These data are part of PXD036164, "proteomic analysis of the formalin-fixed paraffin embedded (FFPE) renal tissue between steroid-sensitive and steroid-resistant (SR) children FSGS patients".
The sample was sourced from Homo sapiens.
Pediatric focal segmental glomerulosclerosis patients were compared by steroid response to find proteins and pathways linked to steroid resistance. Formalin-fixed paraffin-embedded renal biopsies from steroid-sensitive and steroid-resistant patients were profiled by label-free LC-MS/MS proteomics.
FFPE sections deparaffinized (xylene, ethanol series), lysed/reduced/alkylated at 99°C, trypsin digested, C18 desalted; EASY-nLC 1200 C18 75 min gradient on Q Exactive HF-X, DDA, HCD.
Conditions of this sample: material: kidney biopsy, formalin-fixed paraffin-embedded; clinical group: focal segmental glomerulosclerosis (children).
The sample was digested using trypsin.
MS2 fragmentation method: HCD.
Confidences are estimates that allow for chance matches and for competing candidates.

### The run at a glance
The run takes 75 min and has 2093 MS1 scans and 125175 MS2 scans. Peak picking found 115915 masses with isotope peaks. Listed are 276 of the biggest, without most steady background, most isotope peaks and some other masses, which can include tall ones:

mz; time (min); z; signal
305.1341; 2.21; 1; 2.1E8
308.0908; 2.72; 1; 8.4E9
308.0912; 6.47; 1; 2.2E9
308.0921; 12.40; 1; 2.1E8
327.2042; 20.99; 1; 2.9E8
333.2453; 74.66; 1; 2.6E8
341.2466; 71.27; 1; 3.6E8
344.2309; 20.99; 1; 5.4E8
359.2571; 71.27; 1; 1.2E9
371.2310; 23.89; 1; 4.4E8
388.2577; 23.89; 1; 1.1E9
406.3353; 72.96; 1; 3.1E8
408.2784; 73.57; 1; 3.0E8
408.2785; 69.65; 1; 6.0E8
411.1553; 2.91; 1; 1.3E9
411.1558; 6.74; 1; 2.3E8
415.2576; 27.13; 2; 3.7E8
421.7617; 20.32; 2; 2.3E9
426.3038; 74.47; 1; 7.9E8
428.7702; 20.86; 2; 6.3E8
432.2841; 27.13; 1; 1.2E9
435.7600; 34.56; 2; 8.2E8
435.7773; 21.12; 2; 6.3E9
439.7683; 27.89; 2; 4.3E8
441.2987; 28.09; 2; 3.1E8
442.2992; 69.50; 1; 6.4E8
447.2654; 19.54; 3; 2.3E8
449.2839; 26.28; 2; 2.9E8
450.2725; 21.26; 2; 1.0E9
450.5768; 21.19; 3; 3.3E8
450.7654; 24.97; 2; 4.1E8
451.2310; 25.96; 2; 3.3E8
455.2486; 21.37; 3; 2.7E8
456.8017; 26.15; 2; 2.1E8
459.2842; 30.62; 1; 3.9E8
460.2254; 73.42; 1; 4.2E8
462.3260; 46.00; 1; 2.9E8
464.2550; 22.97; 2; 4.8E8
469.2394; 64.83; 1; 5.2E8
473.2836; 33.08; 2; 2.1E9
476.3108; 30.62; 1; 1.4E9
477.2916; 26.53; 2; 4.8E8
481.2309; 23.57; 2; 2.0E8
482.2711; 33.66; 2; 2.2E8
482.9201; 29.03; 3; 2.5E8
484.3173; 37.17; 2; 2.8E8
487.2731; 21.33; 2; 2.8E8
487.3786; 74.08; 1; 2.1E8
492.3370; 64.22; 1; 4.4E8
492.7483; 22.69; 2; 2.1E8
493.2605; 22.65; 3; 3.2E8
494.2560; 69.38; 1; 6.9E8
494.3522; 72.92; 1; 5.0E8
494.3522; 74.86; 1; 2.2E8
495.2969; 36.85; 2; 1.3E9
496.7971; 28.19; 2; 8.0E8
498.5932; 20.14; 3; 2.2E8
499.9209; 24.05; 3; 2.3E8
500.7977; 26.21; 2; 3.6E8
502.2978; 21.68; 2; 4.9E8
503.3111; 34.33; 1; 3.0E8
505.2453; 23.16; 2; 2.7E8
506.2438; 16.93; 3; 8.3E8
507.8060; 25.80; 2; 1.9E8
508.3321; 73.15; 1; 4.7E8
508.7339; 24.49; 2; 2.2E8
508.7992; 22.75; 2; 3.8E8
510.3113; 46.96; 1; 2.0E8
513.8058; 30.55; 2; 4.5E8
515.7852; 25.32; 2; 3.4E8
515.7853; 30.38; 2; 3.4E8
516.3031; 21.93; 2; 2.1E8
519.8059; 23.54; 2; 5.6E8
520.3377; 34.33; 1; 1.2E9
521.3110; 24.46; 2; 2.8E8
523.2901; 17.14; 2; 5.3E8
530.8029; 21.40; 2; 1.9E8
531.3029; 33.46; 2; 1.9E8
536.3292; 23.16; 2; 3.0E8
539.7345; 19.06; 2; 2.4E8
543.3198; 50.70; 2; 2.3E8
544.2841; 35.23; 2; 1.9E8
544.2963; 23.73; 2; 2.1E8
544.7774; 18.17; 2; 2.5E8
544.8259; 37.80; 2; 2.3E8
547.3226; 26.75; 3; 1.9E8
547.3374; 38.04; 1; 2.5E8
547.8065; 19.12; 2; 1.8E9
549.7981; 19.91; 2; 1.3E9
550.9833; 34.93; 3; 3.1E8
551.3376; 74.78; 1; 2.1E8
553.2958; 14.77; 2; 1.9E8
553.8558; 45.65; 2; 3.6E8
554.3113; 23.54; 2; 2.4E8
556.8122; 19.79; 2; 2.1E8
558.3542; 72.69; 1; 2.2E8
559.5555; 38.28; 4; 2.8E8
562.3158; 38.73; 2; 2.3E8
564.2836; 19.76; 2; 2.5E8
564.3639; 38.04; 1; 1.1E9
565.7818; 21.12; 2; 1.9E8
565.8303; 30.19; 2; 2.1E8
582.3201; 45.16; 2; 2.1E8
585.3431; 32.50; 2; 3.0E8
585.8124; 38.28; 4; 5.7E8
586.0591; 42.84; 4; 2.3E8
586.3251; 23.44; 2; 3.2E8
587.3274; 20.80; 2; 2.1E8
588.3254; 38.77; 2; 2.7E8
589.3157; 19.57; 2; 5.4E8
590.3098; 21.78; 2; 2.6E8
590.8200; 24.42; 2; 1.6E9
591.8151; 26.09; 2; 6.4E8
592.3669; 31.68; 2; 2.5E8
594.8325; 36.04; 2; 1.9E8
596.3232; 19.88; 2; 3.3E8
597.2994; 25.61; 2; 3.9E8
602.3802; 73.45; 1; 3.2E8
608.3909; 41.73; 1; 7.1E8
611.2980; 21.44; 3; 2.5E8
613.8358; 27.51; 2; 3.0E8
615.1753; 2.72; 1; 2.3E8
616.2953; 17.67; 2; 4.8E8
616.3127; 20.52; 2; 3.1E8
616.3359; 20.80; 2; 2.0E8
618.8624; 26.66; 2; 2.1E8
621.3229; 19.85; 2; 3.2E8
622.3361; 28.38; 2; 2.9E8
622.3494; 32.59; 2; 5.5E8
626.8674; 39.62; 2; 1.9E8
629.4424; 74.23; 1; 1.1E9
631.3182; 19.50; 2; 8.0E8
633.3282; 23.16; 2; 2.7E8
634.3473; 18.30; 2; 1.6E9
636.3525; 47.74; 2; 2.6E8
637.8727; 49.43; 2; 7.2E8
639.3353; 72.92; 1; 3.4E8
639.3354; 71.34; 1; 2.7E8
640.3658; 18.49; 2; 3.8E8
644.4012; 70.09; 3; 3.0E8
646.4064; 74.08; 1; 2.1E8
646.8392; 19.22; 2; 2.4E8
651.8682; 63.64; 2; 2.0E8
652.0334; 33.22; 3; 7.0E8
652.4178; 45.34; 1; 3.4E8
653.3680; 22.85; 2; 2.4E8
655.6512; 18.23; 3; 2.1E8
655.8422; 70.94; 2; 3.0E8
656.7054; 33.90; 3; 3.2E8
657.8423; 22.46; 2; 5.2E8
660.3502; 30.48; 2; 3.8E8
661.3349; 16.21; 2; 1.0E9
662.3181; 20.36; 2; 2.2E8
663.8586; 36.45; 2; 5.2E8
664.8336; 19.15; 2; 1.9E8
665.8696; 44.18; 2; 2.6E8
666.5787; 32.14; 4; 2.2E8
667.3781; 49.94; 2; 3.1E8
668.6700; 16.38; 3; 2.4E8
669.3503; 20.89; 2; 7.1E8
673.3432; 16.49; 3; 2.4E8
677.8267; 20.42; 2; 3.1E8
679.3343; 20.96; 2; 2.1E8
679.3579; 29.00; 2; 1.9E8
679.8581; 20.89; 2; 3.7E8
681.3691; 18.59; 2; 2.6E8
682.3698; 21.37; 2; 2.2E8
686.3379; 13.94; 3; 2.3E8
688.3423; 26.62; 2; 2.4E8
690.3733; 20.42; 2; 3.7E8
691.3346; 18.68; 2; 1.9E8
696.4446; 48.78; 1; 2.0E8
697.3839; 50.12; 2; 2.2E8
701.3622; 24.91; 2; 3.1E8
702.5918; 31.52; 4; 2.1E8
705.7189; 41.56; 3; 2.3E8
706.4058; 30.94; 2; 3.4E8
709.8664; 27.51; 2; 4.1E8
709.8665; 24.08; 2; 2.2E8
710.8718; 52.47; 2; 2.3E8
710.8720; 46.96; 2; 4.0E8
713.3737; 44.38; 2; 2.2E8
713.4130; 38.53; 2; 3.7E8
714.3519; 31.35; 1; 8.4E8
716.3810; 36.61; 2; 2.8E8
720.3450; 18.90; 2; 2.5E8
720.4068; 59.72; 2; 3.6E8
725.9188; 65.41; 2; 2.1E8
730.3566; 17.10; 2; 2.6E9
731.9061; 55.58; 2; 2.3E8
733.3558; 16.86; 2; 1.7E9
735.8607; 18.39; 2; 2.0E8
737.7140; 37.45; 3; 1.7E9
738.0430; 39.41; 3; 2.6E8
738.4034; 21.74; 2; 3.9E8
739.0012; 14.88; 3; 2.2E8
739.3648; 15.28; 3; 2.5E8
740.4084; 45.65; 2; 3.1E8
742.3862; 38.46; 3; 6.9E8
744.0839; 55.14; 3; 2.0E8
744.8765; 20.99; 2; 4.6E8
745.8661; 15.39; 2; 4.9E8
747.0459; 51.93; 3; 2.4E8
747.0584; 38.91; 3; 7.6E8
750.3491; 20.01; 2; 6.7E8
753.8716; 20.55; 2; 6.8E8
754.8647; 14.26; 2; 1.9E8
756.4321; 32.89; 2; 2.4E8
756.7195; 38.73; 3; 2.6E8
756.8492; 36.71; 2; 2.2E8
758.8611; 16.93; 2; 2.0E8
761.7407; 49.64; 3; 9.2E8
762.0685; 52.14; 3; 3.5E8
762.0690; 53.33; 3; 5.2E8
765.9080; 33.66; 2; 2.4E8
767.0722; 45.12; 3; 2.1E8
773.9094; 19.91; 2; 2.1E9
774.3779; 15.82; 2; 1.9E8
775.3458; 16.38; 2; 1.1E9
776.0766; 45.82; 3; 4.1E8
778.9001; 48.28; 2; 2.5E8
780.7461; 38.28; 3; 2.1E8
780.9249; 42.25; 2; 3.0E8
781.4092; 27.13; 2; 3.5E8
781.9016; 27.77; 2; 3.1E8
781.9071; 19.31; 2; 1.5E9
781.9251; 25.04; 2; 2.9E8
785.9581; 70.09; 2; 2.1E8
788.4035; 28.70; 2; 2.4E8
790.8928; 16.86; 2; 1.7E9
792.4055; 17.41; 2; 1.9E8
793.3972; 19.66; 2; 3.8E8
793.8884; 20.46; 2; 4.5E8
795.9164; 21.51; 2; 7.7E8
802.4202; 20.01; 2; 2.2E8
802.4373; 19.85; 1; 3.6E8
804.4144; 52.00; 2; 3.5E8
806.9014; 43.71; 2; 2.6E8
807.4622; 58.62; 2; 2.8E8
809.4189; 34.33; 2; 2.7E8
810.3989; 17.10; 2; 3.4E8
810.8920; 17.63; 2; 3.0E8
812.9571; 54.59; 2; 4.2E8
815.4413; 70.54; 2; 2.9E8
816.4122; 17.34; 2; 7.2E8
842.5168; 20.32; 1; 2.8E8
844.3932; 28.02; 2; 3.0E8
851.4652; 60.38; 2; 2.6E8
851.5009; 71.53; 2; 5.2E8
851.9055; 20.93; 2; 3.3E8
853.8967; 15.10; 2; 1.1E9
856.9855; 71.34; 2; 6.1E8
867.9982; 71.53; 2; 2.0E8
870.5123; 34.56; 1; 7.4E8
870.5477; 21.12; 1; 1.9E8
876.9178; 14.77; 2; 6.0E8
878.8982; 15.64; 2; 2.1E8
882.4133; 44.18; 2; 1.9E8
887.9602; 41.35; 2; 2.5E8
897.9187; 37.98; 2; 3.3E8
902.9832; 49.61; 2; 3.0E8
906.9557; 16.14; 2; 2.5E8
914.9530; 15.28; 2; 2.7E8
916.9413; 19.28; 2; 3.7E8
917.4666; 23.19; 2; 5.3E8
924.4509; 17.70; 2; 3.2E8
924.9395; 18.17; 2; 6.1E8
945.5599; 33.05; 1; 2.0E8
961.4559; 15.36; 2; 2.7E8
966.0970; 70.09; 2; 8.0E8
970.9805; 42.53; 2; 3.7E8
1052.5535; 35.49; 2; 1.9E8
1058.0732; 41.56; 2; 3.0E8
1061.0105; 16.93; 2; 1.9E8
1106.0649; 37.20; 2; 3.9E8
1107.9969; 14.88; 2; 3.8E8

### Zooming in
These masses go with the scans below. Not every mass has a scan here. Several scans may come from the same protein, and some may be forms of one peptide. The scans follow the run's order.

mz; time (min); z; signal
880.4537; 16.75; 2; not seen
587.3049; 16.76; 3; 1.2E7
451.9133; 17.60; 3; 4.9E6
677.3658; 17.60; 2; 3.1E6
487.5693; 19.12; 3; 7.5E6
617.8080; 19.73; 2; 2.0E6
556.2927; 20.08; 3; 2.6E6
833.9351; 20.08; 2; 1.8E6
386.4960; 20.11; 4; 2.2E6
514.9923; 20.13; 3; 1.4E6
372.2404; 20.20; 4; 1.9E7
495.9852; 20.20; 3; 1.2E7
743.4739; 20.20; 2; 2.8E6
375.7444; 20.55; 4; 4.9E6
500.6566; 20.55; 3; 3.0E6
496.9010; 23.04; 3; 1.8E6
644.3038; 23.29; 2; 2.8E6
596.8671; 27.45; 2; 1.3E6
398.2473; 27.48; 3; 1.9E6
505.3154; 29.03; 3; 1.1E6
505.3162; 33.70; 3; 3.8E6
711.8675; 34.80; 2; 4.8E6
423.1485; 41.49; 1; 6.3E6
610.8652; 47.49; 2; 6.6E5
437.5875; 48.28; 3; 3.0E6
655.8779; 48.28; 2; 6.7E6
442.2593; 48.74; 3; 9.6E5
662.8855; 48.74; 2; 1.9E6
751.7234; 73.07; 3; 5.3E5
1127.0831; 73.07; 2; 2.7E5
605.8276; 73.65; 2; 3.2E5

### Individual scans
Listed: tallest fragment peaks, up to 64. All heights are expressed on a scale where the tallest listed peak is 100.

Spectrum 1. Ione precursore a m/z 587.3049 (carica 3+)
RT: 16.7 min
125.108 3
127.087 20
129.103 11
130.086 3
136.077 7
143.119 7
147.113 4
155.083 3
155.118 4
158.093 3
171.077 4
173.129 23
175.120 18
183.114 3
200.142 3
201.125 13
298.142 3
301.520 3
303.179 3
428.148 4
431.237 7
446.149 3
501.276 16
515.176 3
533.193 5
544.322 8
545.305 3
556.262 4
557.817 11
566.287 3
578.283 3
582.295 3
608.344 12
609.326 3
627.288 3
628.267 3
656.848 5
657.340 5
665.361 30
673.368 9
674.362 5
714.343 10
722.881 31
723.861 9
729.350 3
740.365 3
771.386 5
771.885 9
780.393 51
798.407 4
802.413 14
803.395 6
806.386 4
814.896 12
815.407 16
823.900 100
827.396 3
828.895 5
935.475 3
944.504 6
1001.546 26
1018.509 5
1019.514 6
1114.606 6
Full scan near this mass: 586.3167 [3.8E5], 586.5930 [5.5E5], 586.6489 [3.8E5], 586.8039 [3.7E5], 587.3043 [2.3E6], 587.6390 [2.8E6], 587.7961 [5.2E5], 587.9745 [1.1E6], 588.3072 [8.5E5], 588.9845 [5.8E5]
Explained peaks:
m/z 175.120: y1
m/z 303.179: y2
m/z 431.237: y3
m/z 544.322: y4
m/z 673.368: y5
m/z 802.413: y6
m/z 944.504: y7
m/z 1001.546: y8
m/z 501.276: y8^2
m/z 1114.606: y9
m/z 557.817: y9^2
m/z 608.344: y10^2
m/z 665.361: y11^2
m/z 722.881: y12^2
m/z 780.393: y13^2
m/z 823.900: y14^2
m/z 201.125: b2
m/z 729.350: b13^2
m/z 158.093: y1-NH3
m/z 656.848: y11-NH3^2
m/z 771.386: y13-H2O^2
m/z 771.885: y13-NH3^2
m/z 814.896: y14-H2O^2
m/z 183.114: b2-H2O
m/z 298.142: b3-H2O
m/z 628.267: b6-H2O
m/z 173.129: a2
m/z 200.142: internal GK(me)
Peptide: LSDDNTIGK(me)EEIQQR
Assignment confidence: fairly high, 85%
Other candidates: other - very low, 15%

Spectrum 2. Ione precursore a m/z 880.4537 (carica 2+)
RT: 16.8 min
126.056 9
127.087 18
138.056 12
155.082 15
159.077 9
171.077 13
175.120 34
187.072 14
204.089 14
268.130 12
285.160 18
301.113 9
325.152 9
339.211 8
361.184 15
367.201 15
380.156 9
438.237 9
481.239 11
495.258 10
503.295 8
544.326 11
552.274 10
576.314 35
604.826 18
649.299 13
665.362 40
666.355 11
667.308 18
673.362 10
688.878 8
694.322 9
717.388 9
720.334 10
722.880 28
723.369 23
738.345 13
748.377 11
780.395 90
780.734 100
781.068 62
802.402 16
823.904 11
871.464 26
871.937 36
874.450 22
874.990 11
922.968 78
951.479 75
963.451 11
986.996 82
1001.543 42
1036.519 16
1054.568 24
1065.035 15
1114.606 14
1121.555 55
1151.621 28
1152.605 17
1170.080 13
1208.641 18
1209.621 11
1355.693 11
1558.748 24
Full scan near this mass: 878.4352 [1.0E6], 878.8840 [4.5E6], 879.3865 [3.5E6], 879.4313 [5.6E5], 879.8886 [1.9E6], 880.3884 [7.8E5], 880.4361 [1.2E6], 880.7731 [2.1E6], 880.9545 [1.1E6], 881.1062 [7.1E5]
The same neutral mass as scan 1, at another charge and at about the same time. The peaks in common include scan 1's y5, y6, y8, y9, y11^2, y12^2, y13^2 and y14^2.
Explained peaks:
m/z 175.120: y1
m/z 544.326: y4
m/z 673.362: y5
m/z 802.402: y6
m/z 1001.543: y8
m/z 1114.606: y9
m/z 665.362: y11^2
m/z 722.880: y12^2
m/z 780.395: y13^2
m/z 823.904: y14^2
m/z 871.937: precursor-NH3^2
Peptide: LSDDNTIGK(me)EEIQQR
Assignment confidence: fairly high, 85%
Other candidates: other - very low, 15%

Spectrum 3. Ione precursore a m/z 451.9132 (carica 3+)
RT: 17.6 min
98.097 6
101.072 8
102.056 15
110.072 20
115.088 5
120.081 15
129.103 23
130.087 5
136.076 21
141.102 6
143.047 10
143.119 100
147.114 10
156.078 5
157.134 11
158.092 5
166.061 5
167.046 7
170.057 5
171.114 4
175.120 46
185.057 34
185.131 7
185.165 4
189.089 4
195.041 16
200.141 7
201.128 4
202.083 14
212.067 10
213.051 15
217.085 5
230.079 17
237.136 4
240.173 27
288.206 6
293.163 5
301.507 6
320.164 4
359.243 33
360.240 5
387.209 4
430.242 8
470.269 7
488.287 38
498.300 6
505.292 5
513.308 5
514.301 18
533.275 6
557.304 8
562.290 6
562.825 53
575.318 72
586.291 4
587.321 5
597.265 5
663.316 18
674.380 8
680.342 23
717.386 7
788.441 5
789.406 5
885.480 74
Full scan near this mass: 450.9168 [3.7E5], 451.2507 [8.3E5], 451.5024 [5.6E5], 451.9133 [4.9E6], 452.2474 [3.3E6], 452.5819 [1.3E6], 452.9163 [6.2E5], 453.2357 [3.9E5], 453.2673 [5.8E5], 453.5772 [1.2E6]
Explained peaks:
m/z 175.120: y1
m/z 288.206: y2
m/z 359.243: y3
m/z 488.287: y4
m/z 575.318: y5
m/z 674.380: y6
m/z 788.441: y7
m/z 885.480: y8
m/z 514.301: y9^2
m/z 562.825: y10^2
m/z 230.079: b2
m/z 680.342: b6
m/z 158.092: y1-NH3
m/z 470.269: y4-H2O
m/z 557.304: y5-H2O
m/z 505.292: y9-H2O^2
m/z 212.067: b2-H2O
m/z 213.051: b2-NH3
m/z 663.316: b6-NH3
m/z 202.083: a2
m/z 157.134: internal AL-CO
m/z 185.131: internal AL
m/z 189.089: internal SE-CO
m/z 217.085: internal SE
m/z 240.173: internal PK(me)
m/z 102.056: E immonium
Peptide: DNPK(me)PNVSEALR
Assignment confidence: fairly high, 90%

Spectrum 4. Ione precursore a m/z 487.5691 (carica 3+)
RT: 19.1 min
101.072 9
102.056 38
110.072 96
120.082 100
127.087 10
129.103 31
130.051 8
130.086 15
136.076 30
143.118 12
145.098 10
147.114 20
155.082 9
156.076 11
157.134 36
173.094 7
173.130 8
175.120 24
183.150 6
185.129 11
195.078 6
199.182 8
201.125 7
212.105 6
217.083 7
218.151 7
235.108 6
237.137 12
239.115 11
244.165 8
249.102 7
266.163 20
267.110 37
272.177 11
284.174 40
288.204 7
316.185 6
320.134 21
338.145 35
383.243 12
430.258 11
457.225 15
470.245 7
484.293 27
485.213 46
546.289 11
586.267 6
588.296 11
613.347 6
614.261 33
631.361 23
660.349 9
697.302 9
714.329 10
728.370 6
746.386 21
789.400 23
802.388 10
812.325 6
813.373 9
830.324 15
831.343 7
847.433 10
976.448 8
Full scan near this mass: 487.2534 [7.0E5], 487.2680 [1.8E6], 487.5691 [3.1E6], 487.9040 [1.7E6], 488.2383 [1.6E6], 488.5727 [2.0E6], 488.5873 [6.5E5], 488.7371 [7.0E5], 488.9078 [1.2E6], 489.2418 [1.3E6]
Explained peaks:
m/z 147.114: y1
m/z 284.174: y2
m/z 383.243: y3
m/z 484.293: y4
m/z 631.361: y5
m/z 316.185: y5^2
m/z 746.386: y6
m/z 847.433: y7
m/z 267.110: b2
m/z 338.145: b3
m/z 485.213: b4
m/z 614.261: b5
m/z 830.324: b7
m/z 129.103: y1-H2O
m/z 130.086: y1-NH3
m/z 266.163: y2-H2O
m/z 613.347: y5-H2O
m/z 728.370: y6-H2O
m/z 249.102: b2-H2O
m/z 320.134: b3-H2O
m/z 697.302: b6-H2O
m/z 812.325: b7-H2O
m/z 239.115: a2
m/z 457.225: a4
m/z 586.267: a5
m/z 173.130: internal TV-CO
m/z 201.125: internal TV
m/z 217.083: internal TD
m/z 237.137: internal VH
m/z 102.056: E immonium
m/z 110.072: H immonium
m/z 120.082: F immonium
Peptide: HEAFETDFTVHK
Assignment confidence: high, 99%

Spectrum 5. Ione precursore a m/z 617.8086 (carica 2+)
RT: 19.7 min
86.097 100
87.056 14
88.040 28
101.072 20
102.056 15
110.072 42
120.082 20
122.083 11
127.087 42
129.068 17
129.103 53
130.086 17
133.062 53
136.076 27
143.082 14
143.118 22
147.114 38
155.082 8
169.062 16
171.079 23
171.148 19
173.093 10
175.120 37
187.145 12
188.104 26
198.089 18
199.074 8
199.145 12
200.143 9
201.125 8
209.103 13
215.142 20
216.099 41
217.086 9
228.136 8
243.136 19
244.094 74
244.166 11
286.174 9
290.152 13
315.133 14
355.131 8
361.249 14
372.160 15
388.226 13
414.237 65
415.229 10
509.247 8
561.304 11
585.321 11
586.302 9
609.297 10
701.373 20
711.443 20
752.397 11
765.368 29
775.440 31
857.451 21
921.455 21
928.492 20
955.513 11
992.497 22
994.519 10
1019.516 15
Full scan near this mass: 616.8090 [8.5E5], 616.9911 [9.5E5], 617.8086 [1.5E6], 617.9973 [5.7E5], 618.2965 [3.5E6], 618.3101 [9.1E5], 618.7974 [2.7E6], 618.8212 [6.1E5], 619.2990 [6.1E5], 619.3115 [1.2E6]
Explained peaks:
m/z 147.114: y1
m/z 361.249: y3
m/z 775.440: y7
m/z 388.226: y7^2
m/z 1019.516: y9
m/z 216.099: b2
m/z 129.103: y1-H2O
m/z 130.086: y1-NH3
m/z 711.443: y7-CH4SO
m/z 955.513: y9-CH4SO
m/z 198.089: b2-H2O
m/z 199.074: b2-NH3
m/z 87.056: a1
m/z 188.104: a2
m/z 609.297: precursor-NH3^2
m/z 86.097: L/I immonium
m/z 88.040: D immonium
m/z 102.056: E immonium
Peptide: NTDEPM(ox)GITLK
Assignment confidence: fairly high, 90%

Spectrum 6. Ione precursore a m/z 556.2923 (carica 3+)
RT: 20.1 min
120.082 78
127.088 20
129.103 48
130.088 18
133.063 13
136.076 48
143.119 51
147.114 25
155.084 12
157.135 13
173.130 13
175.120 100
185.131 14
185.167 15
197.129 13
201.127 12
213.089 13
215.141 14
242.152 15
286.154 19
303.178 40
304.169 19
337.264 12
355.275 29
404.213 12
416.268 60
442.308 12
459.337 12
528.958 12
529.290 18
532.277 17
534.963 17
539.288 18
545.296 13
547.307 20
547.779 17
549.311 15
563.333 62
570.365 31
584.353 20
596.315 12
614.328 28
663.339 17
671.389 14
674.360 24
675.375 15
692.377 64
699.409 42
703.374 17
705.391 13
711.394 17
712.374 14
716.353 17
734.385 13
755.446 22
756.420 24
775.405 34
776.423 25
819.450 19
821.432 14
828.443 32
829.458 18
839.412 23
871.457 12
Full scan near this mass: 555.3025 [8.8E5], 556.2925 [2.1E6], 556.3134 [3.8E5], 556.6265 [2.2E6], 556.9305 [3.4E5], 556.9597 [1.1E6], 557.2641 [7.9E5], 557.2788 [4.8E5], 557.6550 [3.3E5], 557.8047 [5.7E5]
Explained peaks:
m/z 175.120: y1
m/z 303.178: y2
m/z 416.268: y3
m/z 563.333: y4
m/z 692.377: y5
m/z 839.412: y6
m/z 355.275: b3
m/z 442.308: b4
m/z 570.365: b5
m/z 699.409: b6
m/z 828.443: b7
m/z 286.154: y2-NH3
m/z 674.360: y5-H2O
m/z 337.264: b3-H2O
m/z 242.152: internal IQ
m/z 120.082: F immonium
Peptide: K(me)LVSQEEM(ox)EFIQR
Assignment confidence: fairly high, 85%
Other candidates: other - very low, 15%

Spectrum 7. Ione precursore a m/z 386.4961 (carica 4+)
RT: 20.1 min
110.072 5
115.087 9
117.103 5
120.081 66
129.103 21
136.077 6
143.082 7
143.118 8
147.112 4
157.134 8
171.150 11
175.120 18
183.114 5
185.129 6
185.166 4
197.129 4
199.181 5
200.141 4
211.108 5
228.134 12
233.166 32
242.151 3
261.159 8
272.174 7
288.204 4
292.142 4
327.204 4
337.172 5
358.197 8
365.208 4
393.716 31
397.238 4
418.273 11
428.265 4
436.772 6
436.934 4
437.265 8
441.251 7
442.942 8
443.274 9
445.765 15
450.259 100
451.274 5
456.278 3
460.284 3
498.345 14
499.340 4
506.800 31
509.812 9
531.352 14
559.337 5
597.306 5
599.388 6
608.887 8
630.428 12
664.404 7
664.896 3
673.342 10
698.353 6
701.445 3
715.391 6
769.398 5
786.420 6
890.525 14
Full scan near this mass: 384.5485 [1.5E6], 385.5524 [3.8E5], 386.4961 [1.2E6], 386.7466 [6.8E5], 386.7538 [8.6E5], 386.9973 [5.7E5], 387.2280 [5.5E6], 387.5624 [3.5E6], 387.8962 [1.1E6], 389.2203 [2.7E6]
Explained peaks:
m/z 175.120: y1
m/z 288.204: y2
m/z 498.345: y4
m/z 599.388: y5
m/z 397.238: y6^2
m/z 890.525: y7
m/z 445.765: y7^2
m/z 509.812: y8^2
m/z 608.887: y10^2
m/z 327.204: b3
m/z 664.404: y11-NH3^2
m/z 171.150: a2
m/z 110.072: H immonium
Peptide: VVQVVKPH(cam)TPLIR
Assignment confidence: fairly high, 90%

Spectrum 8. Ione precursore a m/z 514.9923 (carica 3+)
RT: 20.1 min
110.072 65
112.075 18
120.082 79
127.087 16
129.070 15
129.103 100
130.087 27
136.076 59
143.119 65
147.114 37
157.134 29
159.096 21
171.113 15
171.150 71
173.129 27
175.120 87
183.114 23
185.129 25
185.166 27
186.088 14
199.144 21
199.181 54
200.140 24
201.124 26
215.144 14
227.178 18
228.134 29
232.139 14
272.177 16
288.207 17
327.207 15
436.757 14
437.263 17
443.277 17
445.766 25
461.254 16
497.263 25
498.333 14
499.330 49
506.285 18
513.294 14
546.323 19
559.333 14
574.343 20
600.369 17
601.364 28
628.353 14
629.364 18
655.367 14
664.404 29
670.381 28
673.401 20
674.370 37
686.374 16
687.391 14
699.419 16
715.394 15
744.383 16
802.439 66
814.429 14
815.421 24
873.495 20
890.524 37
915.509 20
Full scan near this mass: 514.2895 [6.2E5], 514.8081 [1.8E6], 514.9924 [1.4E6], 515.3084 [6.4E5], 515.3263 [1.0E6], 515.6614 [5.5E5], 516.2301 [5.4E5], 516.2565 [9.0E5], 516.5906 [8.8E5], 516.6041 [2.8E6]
The same neutral mass as scan 7, in a different charge state and at about the same time. Recurring here: that scan's b3, y1, y2, y4, y7 and y7^2.
Explained peaks:
m/z 175.120: y1
m/z 288.207: y2
m/z 498.333: y4
m/z 890.524: y7
m/z 445.766: y7^2
m/z 199.144: b2
m/z 327.207: b3
m/z 873.495: y7-NH3
m/z 436.757: y7-H2O^2
m/z 600.369: y10-NH3^2
m/z 664.404: y11-NH3^2
m/z 171.150: a2
m/z 110.072: H immonium
Peptide: VVQVVKPH(cam)TPLIR
Assignment confidence: low, 60%
Other candidates: other - low, 40%

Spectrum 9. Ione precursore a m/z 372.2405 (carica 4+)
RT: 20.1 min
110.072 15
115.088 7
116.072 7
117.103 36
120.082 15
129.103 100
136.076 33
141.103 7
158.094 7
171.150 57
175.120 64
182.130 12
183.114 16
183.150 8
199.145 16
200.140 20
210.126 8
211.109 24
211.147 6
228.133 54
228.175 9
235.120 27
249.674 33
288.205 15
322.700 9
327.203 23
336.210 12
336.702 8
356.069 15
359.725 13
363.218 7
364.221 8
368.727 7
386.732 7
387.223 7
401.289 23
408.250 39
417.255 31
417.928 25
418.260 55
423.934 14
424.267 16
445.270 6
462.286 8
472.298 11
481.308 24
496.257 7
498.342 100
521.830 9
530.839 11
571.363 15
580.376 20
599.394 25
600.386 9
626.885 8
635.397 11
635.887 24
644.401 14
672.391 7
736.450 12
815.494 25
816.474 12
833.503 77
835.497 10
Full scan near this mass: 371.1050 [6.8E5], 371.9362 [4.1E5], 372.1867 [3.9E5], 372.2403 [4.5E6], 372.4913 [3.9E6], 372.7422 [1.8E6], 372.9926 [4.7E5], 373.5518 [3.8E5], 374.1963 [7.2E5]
Against scan 7, this peptide measures about 57.02 Da lighter. Recurring here: scan 7's b3, y1, y2, y4 and y5. Moved by the same mass, divided by the ion's charge: scan 7's y6^2 to 368.727, y7 to 833.503, y7^2 to 417.255, y8^2 to 481.308, y10^2 to 580.376.
Explained peaks:
m/z 175.120: y1
m/z 288.205: y2
m/z 401.289: y3
m/z 498.342: y4
m/z 249.674: y4^2
m/z 599.394: y5
m/z 736.450: y6
m/z 368.727: y6^2
m/z 833.503: y7
m/z 417.255: y7^2
m/z 481.308: y8^2
m/z 530.839: y9^2
m/z 580.376: y10^2
m/z 644.401: y11^2
m/z 199.145: b2
m/z 327.203: b3
m/z 158.094: y1-NH3
m/z 359.725: y6-H2O^2
m/z 815.494: y7-H2O
m/z 816.474: y7-NH3
m/z 408.250: y7-H2O^2
m/z 472.298: y8-H2O^2
m/z 521.830: y9-H2O^2
m/z 571.363: y10-H2O^2
m/z 635.397: y11-H2O^2
m/z 635.887: y11-NH3^2
m/z 171.150: a2
m/z 183.150: internal PL-CO
m/z 211.147: internal PL
m/z 235.120: internal PH
m/z 363.218: internal KPH
m/z 462.286: internal VKPH
m/z 110.072: H immonium
Peptide: VVQVVKPHTPLIR
Assignment confidence: high, 99%

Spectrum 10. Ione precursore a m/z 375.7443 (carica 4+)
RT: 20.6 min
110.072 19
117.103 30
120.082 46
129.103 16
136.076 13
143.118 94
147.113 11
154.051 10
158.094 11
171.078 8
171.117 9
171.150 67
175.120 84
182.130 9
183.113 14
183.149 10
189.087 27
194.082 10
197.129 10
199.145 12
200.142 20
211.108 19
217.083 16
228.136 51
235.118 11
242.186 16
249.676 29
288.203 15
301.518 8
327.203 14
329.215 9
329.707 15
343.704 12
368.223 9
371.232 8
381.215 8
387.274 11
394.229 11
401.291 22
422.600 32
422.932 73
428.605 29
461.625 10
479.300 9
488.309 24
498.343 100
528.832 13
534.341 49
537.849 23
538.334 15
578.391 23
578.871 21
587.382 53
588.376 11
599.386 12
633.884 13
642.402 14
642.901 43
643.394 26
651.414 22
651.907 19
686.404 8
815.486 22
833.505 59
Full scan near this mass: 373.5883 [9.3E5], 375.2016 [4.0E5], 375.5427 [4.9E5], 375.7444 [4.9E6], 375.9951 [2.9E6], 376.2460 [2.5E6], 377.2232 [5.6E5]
Compared with scan 9, the neutral mass is about 14.02 Da heavier. Shared peaks include that scan's b3, y1, y2, y3, y4, y4^2, y5 and y7. Shifted by that mass, divided by the ion's charge: scan 9's y8^2 to 488.309, y9^2 to 537.849, y10^2 to 587.382, y11^2 to 651.414.
Explained peaks:
m/z 175.120: y1
m/z 288.203: y2
m/z 401.291: y3
m/z 498.343: y4
m/z 249.676: y4^2
m/z 599.386: y5
m/z 833.505: y7
m/z 488.309: y8^2
m/z 537.849: y9^2
m/z 587.382: y10^2
m/z 651.414: y11^2
m/z 199.145: b2
m/z 327.203: b3
m/z 158.094: y1-NH3
m/z 815.486: y7-H2O
m/z 479.300: y8-H2O^2
m/z 528.832: y9-H2O^2
m/z 578.871: y10-NH3^2
m/z 642.402: y11-H2O^2
m/z 642.901: y11-NH3^2
m/z 171.150: a2
m/z 200.142: internal VQ-CO
m/z 228.136: internal VQ
m/z 235.118: internal PH
m/z 242.186: internal VK(me)
m/z 110.072: H immonium
Peptide: VVQVVK(me)PHTPLIR
Assignment confidence: fairly high, 90%

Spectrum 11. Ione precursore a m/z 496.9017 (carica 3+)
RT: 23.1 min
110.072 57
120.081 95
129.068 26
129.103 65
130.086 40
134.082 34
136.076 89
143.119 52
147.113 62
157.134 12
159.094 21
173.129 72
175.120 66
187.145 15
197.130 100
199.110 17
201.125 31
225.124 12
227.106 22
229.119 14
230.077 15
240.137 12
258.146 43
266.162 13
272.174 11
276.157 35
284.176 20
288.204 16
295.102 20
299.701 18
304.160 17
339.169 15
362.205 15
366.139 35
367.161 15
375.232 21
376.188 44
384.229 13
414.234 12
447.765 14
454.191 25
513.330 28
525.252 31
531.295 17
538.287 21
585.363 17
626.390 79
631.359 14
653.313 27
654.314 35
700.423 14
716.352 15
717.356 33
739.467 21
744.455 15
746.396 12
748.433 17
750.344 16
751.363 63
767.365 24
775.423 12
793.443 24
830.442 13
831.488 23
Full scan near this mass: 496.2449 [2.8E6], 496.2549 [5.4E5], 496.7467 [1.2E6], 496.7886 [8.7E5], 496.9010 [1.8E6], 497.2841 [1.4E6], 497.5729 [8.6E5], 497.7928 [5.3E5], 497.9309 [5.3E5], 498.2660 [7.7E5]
Compared with scan 4, the neutral mass is about 28.00 Da heavier. Recurring here: that scan's y1, y2, y5 and y6. Shifted by that mass: scan 4's b2 to 295.102, b3 to 366.139.
Explained peaks:
m/z 147.113: y1
m/z 284.176: y2
m/z 631.359: y5
m/z 746.396: y6
m/z 295.102: b2
m/z 366.139: b3
m/z 129.103: y1-H2O
m/z 130.086: y1-NH3
m/z 266.162: y2-H2O
m/z 653.313: y11-H2O^2
m/z 110.072: H immonium
m/z 120.081: F immonium
Peptide: (fo)-HEAFETDFTVHK
Assignment confidence: fairly high, 90%

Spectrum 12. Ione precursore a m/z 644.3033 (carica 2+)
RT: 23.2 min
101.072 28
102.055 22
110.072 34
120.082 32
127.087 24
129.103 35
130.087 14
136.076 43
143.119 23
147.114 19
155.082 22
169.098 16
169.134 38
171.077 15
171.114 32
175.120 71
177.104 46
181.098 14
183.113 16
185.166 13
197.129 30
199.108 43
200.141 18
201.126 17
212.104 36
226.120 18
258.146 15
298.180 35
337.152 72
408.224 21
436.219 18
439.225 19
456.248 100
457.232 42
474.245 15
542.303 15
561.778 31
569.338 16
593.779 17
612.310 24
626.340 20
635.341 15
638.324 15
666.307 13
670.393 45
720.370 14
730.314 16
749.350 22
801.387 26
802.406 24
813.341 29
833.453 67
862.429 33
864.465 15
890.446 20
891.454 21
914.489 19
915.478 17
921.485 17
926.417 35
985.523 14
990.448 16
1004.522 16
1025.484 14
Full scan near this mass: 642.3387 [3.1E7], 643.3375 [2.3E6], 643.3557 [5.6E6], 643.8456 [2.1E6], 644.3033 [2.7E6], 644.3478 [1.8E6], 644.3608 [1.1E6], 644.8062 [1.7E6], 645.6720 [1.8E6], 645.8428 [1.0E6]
Explained peaks:
m/z 175.120: y1
m/z 730.314: y5
m/z 990.448: y7
m/z 593.779: y9^2
m/z 199.108: b2
m/z 298.180: b3
m/z 813.341: y6-CH4SO
m/z 561.778: y9-CH4SO^2
m/z 181.098: b2-H2O
m/z 801.387: b7-H2O
m/z 171.114: a2
m/z 120.082: F immonium
Peptide: TPVLM(ox)NFM(diox)MR
Assignment confidence: low, 50%
Other candidates: TPVLM(ox)NFMM(diox)R - low, 40%; other - very low, 10%
Localization is not certain.

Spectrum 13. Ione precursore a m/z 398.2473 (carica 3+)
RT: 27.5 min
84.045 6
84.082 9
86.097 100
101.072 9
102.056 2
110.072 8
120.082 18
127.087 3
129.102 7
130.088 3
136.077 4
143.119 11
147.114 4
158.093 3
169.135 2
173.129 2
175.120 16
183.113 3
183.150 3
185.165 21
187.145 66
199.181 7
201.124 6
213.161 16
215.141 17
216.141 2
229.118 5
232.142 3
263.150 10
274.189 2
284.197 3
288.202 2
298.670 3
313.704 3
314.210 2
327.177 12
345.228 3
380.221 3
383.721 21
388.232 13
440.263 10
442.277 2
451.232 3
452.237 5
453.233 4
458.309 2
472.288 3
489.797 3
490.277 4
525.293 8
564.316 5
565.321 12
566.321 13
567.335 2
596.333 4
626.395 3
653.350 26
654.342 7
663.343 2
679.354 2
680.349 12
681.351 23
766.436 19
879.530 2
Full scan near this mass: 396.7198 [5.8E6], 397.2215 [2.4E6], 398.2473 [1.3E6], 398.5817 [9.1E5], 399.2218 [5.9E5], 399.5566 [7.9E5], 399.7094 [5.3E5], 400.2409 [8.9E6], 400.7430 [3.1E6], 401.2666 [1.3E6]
Explained peaks:
m/z 175.120: y1
m/z 232.142: y2
m/z 388.232: y4
m/z 525.293: y5
m/z 263.150: y5^2
m/z 596.333: y6
m/z 298.670: y6^2
m/z 653.350: y7
m/z 327.177: y7^2
m/z 766.436: y8
m/z 383.721: y8^2
m/z 879.530: y9
m/z 440.263: y9^2
m/z 489.797: y10^2
m/z 215.141: b2
m/z 314.210: b3
m/z 158.093: y1-NH3
m/z 472.288: b10-H2O^2
m/z 187.145: a2
m/z 185.165: internal LV-CO
m/z 213.161: internal LV
m/z 284.197: internal LLG
m/z 86.097: L/I immonium
m/z 110.072: H immonium
m/z 216.141: b2+i
Peptide: TLVLLGAHGVGR
Assignment confidence: high, 99%

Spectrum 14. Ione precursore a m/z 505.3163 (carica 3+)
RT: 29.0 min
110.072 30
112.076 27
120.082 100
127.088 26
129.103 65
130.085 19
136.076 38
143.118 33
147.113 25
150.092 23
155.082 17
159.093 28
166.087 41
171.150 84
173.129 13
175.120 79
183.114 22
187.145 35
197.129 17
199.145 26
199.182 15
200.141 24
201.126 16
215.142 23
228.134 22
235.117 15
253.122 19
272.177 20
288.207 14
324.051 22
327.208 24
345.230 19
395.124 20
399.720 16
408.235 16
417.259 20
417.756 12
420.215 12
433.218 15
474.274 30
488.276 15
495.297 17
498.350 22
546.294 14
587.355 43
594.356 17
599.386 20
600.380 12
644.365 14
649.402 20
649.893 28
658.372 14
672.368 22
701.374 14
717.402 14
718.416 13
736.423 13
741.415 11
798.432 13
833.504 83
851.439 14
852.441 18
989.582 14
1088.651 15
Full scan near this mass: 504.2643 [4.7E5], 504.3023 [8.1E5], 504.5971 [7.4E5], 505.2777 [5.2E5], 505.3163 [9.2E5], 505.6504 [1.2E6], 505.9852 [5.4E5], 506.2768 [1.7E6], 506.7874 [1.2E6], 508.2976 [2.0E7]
Relative to scan 9, the neutral mass is about 27.99 Da heavier. Shared peaks include scan 9's b2, b3, y1, y2, y4, y5, y7 and y7^2. Shifted by that mass, divided by the ion's charge: that scan's y8^2 to 495.297.
Explained peaks:
m/z 175.120: y1
m/z 288.207: y2
m/z 498.350: y4
m/z 599.386: y5
m/z 833.504: y7
m/z 417.259: y7^2
m/z 989.582: y8
m/z 495.297: y8^2
m/z 1088.651: y9
m/z 594.356: y10^2
m/z 199.145: b2
m/z 327.208: b3
m/z 649.402: y11-H2O^2
m/z 649.893: y11-NH3^2
m/z 171.150: a2
m/z 110.072: H immonium
Peptide: VVQVVK(fo)PHTPLIR
Assignment confidence: fairly high, 90%

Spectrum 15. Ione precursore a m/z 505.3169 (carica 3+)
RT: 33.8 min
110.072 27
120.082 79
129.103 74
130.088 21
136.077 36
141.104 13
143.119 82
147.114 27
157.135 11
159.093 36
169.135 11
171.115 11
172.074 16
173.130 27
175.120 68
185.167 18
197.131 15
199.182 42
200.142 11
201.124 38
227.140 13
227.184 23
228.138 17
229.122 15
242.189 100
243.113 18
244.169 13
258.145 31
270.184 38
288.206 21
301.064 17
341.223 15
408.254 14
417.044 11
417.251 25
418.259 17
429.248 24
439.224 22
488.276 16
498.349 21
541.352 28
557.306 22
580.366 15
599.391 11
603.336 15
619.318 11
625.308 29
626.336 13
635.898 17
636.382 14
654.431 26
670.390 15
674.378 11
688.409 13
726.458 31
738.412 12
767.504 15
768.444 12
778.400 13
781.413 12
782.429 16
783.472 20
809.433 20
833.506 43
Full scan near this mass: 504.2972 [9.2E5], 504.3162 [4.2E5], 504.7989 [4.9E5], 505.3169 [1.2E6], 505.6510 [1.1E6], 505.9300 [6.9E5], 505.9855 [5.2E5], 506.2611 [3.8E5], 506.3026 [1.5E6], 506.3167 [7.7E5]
Same precursor as scan 14, but 5 min later. A modification may sit on another residue here, which would move the fragments between the two sites. Shared peaks include scan 14's y1, y2, y4, y5, y7 and y7^2.
Explained peaks:
m/z 175.120: y1
m/z 288.206: y2
m/z 498.349: y4
m/z 599.391: y5
m/z 833.506: y7
m/z 417.251: y7^2
m/z 580.366: y10^2
m/z 227.140: b2
m/z 341.223: b6^2
m/z 408.254: y7-H2O^2
m/z 635.898: y11-NH3^2
m/z 110.072: H immonium
Peptide: (fo)-VVQVVKPHTPLIR
Assignment confidence: medium, 80%
Other candidates: other - very low, 20%

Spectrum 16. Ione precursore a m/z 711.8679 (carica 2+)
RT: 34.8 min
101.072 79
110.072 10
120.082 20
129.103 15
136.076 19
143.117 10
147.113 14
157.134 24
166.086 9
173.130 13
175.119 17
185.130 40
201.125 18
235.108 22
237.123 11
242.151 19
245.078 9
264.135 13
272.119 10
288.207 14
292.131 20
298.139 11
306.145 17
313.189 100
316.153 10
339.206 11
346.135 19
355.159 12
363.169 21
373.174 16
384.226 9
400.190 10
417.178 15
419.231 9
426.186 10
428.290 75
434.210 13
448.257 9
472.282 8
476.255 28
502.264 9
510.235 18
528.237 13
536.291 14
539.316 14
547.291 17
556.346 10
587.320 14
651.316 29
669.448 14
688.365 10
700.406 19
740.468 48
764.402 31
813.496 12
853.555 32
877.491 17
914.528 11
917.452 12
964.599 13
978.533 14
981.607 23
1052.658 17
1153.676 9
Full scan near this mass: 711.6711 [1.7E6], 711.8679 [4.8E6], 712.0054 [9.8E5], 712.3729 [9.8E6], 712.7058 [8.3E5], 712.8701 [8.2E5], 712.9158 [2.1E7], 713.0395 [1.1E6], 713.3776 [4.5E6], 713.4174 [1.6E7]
Explained peaks:
m/z 175.119: y1
m/z 536.291: y4
m/z 651.316: y5
m/z 764.402: y6
m/z 877.491: y7
m/z 978.533: y8
m/z 201.125: b2
m/z 316.153: b3
m/z 587.320: y5-CH4SO
m/z 700.406: y6-CH4SO
m/z 298.139: b3-H2O
m/z 528.237: b5-H2O
m/z 173.130: a2
Peptide: LSDETLIDIM(ox)TR
Assignment confidence: high, 99%

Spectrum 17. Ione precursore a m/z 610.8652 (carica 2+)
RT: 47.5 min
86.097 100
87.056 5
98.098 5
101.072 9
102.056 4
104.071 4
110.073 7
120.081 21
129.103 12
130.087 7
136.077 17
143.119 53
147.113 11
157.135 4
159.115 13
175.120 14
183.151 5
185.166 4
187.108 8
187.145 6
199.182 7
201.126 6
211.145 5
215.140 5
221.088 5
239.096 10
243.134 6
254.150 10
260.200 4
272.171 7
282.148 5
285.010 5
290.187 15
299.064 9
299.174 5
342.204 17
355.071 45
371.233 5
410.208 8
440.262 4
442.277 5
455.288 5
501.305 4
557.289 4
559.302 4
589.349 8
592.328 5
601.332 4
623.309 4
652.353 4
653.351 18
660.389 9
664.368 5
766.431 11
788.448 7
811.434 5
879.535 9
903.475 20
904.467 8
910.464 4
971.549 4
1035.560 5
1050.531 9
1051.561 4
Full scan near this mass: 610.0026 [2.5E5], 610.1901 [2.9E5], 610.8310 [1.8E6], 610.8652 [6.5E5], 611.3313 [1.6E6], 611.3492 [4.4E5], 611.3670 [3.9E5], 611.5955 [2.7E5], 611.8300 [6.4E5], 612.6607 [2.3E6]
Explained peaks:
m/z 175.120: y1
m/z 653.351: y7
m/z 766.431: y8
m/z 440.262: y9^2
m/z 243.134: b2
m/z 342.204: b3
m/z 455.288: b4
m/z 102.056: a1
m/z 215.140: a2
m/z 86.097: L/I immonium
m/z 110.073: H immonium
Peptide: (fo)-TLVLLGAHGVGR
Assignment confidence: very low, 35%
Other candidates: other - medium, 65%

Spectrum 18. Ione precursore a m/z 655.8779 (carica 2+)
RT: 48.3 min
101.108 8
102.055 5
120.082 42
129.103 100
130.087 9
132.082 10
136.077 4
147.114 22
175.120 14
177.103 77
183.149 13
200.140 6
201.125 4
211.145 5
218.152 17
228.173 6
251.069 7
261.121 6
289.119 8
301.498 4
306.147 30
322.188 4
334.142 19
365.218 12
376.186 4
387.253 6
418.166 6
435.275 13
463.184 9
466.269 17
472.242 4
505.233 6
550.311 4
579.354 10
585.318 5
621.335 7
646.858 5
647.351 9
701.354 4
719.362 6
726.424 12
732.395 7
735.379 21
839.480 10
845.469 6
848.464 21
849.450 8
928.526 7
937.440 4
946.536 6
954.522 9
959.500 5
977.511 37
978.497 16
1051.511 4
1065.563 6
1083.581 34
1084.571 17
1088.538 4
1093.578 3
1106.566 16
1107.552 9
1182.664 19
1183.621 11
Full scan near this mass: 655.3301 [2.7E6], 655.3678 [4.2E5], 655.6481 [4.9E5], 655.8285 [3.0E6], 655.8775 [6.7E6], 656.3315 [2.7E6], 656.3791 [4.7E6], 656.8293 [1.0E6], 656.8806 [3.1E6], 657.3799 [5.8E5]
Explained peaks:
m/z 147.114: y1
m/z 218.152: y2
m/z 365.218: y3
m/z 466.269: y4
m/z 579.354: y5
m/z 726.424: y6
m/z 954.522: y8
m/z 1083.581: y9
m/z 1182.664: y10
m/z 228.173: b2
m/z 472.242: b4
m/z 585.318: b5
m/z 732.395: b6
m/z 845.469: b7
m/z 946.536: b8
m/z 1093.578: b9
m/z 129.103: y1-H2O
m/z 130.087: y1-NH3
m/z 200.140: y2-H2O
m/z 201.125: y2-NH3
m/z 1065.563: y9-H2O
m/z 211.145: b2-NH3
m/z 928.526: b8-H2O
m/z 101.108: a1
m/z 646.858: precursor-H2O^2
m/z 647.351: precursor-NH3^2
m/z 505.233: internal EDLF
m/z 102.055: E immonium
m/z 120.082: F immonium
Peptide: KVEDLFLTFAK
Assignment confidence: high, 99%

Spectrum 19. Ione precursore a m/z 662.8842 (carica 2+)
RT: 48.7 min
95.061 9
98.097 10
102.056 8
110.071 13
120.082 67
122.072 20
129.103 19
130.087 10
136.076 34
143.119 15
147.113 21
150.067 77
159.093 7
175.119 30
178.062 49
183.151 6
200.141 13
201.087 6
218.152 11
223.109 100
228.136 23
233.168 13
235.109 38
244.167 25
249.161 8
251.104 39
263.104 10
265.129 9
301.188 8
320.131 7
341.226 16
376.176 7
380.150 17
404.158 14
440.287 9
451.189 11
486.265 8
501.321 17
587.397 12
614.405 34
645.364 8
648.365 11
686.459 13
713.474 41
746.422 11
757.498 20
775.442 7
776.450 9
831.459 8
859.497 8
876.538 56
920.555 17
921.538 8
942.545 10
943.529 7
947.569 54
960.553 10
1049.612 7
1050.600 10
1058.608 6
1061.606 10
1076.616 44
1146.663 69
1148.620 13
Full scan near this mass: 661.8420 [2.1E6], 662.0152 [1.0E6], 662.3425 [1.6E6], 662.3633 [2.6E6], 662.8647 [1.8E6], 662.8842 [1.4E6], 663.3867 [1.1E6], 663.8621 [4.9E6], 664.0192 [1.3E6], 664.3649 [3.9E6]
Explained peaks:
m/z 147.113: y1
m/z 218.152: y2
m/z 486.265: b4
m/z 746.422: b6
m/z 859.497: b7
m/z 960.553: b8
m/z 129.103: y1-H2O
m/z 130.087: y1-NH3
m/z 200.141: y2-H2O
m/z 942.545: b8-H2O
m/z 943.529: b8-NH3
m/z 102.056: E immonium
m/z 120.082: F immonium
Peptide: K(me)VEDLFLTFAK
Assignment confidence: very low, 35%
Other candidates: other - medium, 65%

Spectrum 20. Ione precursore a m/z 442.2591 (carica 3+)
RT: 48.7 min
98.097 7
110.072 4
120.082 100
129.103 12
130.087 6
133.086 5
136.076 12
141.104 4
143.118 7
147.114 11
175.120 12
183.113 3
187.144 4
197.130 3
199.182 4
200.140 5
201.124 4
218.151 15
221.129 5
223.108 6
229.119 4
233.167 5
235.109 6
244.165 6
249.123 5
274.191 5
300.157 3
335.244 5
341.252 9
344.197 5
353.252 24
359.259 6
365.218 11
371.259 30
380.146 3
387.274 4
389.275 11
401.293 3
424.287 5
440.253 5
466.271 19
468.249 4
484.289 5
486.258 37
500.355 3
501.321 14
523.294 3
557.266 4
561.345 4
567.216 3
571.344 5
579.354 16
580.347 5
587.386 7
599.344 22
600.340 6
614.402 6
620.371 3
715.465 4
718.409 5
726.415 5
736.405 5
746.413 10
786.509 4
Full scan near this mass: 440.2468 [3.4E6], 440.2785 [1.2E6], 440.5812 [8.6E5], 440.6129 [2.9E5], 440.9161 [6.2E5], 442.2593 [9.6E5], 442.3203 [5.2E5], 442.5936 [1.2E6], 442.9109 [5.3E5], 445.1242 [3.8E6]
Against scan 18, this peptide measures about 14.01 Da heavier. The peaks in common include scan 18's y1, y2, y3, y4, y5 and y6. Moved by the same mass: that scan's b4 to 486.258, b5 to 599.344, b6 to 746.413.
Explained peaks:
m/z 147.114: y1
m/z 218.151: y2
m/z 365.218: y3
m/z 183.113: y3^2
m/z 466.271: y4
m/z 579.354: y5
m/z 726.415: y6
m/z 486.258: b4
m/z 599.344: b5
m/z 746.413: b6
m/z 129.103: y1-H2O
m/z 130.087: y1-NH3
m/z 200.140: y2-H2O
m/z 201.124: y2-NH3
m/z 561.345: y5-H2O
m/z 468.249: b4-H2O
m/z 571.344: a5
m/z 221.129: internal TF-CO
m/z 229.119: internal VE
m/z 249.123: internal TF
m/z 120.082: F immonium
Peptide: K(me)VEDLFLTFAK
Assignment confidence: medium, 80%
Other candidates: KVE(me)DLFLTFAK - very low, 5%; other - very low, 15%
Localization is not certain.

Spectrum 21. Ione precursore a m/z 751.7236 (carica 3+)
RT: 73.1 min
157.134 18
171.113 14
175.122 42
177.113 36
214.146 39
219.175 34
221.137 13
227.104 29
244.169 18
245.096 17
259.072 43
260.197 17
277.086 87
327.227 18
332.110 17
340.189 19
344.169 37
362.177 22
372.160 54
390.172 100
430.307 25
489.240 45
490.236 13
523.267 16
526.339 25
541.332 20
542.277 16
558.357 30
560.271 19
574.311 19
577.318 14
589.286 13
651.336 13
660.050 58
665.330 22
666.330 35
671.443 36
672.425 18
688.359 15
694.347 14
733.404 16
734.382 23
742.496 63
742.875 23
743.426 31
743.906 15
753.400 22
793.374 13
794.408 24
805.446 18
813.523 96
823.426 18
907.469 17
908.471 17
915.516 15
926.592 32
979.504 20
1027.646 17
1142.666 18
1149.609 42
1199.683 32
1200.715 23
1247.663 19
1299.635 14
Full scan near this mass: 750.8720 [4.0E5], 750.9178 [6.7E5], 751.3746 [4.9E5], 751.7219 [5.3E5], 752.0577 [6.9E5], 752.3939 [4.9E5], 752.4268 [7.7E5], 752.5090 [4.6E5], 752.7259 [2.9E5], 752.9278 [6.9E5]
Explained peaks:
m/z 260.197: y2
m/z 430.307: y4
m/z 558.357: y5
m/z 671.443: y6
m/z 742.496: y7
m/z 813.523: y8
m/z 926.592: y9
m/z 1027.646: y10
m/z 1142.666: y11
m/z 1199.683: y12
m/z 277.086: b2
m/z 390.172: b3
m/z 489.240: b4
m/z 560.271: b5
m/z 541.332: y5-NH3
m/z 259.072: b2-H2O
m/z 372.160: b3-H2O
m/z 362.177: a3
m/z 171.113: internal VA
m/z 332.110: internal SED
Peptide: (fo)-M(ox)TLVASEDYGDTLAAIQGLLK
Assignment confidence: fairly high, 90%

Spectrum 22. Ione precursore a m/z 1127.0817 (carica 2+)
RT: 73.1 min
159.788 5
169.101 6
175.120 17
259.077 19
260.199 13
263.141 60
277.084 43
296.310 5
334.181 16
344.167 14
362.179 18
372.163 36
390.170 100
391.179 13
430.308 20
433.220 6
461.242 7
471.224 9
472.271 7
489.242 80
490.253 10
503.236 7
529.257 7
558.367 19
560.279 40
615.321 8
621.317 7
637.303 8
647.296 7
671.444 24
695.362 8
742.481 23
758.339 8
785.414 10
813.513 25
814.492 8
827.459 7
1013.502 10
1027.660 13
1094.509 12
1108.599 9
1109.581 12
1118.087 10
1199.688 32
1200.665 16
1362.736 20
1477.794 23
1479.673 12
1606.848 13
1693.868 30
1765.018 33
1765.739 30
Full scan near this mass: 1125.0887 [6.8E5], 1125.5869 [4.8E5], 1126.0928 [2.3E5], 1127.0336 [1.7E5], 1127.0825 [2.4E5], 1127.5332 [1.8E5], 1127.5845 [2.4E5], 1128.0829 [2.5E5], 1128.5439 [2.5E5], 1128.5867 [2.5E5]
The same neutral mass as scan 21, in a different charge state and at about the same time. The peaks in common include that scan's y2, y4, y5, y6, y7, y8, y10 and y12.
Explained peaks:
m/z 260.199: y2
m/z 430.308: y4
m/z 558.367: y5
m/z 671.444: y6
m/z 742.481: y7
m/z 813.513: y8
m/z 1027.660: y10
m/z 1199.688: y12
m/z 1362.736: y13
m/z 1477.794: y14
m/z 1606.848: y15
m/z 1693.868: y16
m/z 277.084: b2
m/z 390.170: b3
m/z 489.242: b4
m/z 560.279: b5
m/z 647.296: b6
m/z 259.077: b2-H2O
m/z 372.163: b3-H2O
m/z 471.224: b4-H2O
m/z 758.339: b7-H2O
m/z 362.179: a3
m/z 461.242: a4
Peptide: (fo)-M(ox)TLVASEDYGDTLAAIQGLLK
Assignment confidence: fairly high, 90%

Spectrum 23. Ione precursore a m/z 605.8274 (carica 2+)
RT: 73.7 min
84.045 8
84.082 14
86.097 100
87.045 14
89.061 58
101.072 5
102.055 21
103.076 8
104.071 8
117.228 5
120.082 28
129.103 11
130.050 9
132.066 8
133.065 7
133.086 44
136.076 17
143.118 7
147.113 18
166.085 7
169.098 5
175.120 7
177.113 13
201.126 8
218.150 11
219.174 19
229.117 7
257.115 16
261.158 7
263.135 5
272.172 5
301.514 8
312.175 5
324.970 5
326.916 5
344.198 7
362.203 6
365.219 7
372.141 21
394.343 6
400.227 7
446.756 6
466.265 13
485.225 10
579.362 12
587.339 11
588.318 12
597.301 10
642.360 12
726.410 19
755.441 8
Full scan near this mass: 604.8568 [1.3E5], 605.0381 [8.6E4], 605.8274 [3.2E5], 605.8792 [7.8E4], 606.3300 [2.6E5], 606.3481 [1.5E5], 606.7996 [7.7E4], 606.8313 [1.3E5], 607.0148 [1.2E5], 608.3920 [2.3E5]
Against scan 18, the neutral mass is about 100.10 Da lighter. Recurring here: scan 18's y1, y2, y3 and y4. Moved by the same mass: that scan's b4 to 372.141 (b3 here), b5 to 485.225 (b4 here).
Explained peaks:
m/z 147.113: y1
m/z 218.150: y2
m/z 365.219: y3
m/z 466.265: y4
m/z 257.115: b2
m/z 372.141: b3
m/z 485.225: b4
m/z 129.103: y1-H2O
m/z 201.126: y2-NH3
m/z 229.117: a2
m/z 84.045: E-H2O immonium
m/z 84.082: K-NH3 immonium
m/z 86.097: L/I immonium
m/z 102.055: E immonium
m/z 120.082: F immonium
Peptide: (fo)-VEDLFLTFAK
Assignment confidence: fairly high, 85%
Other candidates: other - very low, 15%

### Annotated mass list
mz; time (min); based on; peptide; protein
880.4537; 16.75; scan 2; LSDDNTIGK(me)EEIQQR; SPTAN1
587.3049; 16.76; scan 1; LSDDNTIGK(me)EEIQQR; SPTAN1
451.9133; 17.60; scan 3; DNPK(me)PNVSEALR; KGD4
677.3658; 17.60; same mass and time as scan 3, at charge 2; DNPK(me)PNVSEALR; KGD4
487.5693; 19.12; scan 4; HEAFETDFTVHK; SPTAN1
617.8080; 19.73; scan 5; NTDEPM(ox)GITLK; CASK
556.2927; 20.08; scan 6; K(me)LVSQEEM(ox)EFIQR; KGD4
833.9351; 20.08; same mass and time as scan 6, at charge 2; K(me)LVSQEEM(ox)EFIQR; KGD4
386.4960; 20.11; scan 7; VVQVVKPH(cam)TPLIR; KGD4
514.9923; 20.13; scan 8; VVQVVKPH(cam)TPLIR (uncertain); KGD4, if the peptide is right
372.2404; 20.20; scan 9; VVQVVKPHTPLIR; KGD4
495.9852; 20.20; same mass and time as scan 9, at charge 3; VVQVVKPHTPLIR; KGD4
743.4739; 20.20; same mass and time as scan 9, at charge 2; VVQVVKPHTPLIR; KGD4
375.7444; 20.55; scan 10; VVQVVK(me)PHTPLIR; KGD4
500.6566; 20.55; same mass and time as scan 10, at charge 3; VVQVVK(me)PHTPLIR; KGD4
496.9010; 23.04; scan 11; (fo)-HEAFETDFTVHK; SPTAN1
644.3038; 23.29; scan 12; TPVLM(ox)NFM(diox)MR (site uncertain); GHITM
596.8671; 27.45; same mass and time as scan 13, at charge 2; TLVLLGAHGVGR; CASK
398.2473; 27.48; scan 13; TLVLLGAHGVGR; CASK
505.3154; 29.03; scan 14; VVQVVK(fo)PHTPLIR; KGD4
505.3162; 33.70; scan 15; (fo)-VVQVVKPHTPLIR (uncertain); KGD4, if the peptide is right
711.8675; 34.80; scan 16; LSDETLIDIM(ox)TR; HK1
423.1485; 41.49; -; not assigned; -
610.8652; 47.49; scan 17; (fo)-TLVLLGAHGVGR (only a guess); CASK, if the peptide is right
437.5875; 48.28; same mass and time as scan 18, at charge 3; KVEDLFLTFAK; SPTAN1
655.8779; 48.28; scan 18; KVEDLFLTFAK; SPTAN1
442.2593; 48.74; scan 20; K(me)VEDLFLTFAK (site uncertain); SPTAN1
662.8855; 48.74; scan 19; K(me)VEDLFLTFAK (only a guess); SPTAN1, if the peptide is right
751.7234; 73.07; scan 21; (fo)-M(ox)TLVASEDYGDTLAAIQGLLK; SPTAN1
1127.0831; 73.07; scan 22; (fo)-M(ox)TLVASEDYGDTLAAIQGLLK; SPTAN1
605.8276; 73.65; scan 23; (fo)-VEDLFLTFAK; SPTAN1

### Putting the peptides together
- Scans 1, 2, 4, 11, 18, 20, 21, 22 and 23: 5 peptides of Spectrin alpha chain, non-erythrocytic 1 (SPTAN1, Q13813). These scans cover residues 1830-1844, 1890-1910, 1912-1923 and 2088-2098 of its 2472 residues. Scan 19 may belong here too.
- Scans 3, 6, 7, 9, 10 and 14: 3 peptides of Alpha-ketoglutarate dehydrogenase component 4 (KGD4, P82909). These scans cover residues 12-24, 30-41 and 87-99 of its 103 residues. Scans 8 and 15 may belong here too.
- Scans 5 and 13: 2 peptides of Peripheral plasma membrane protein CASK (CASK, O14936). These scans cover residues 496-506 and 741-752 of its 926 residues. Scan 17 may belong here too.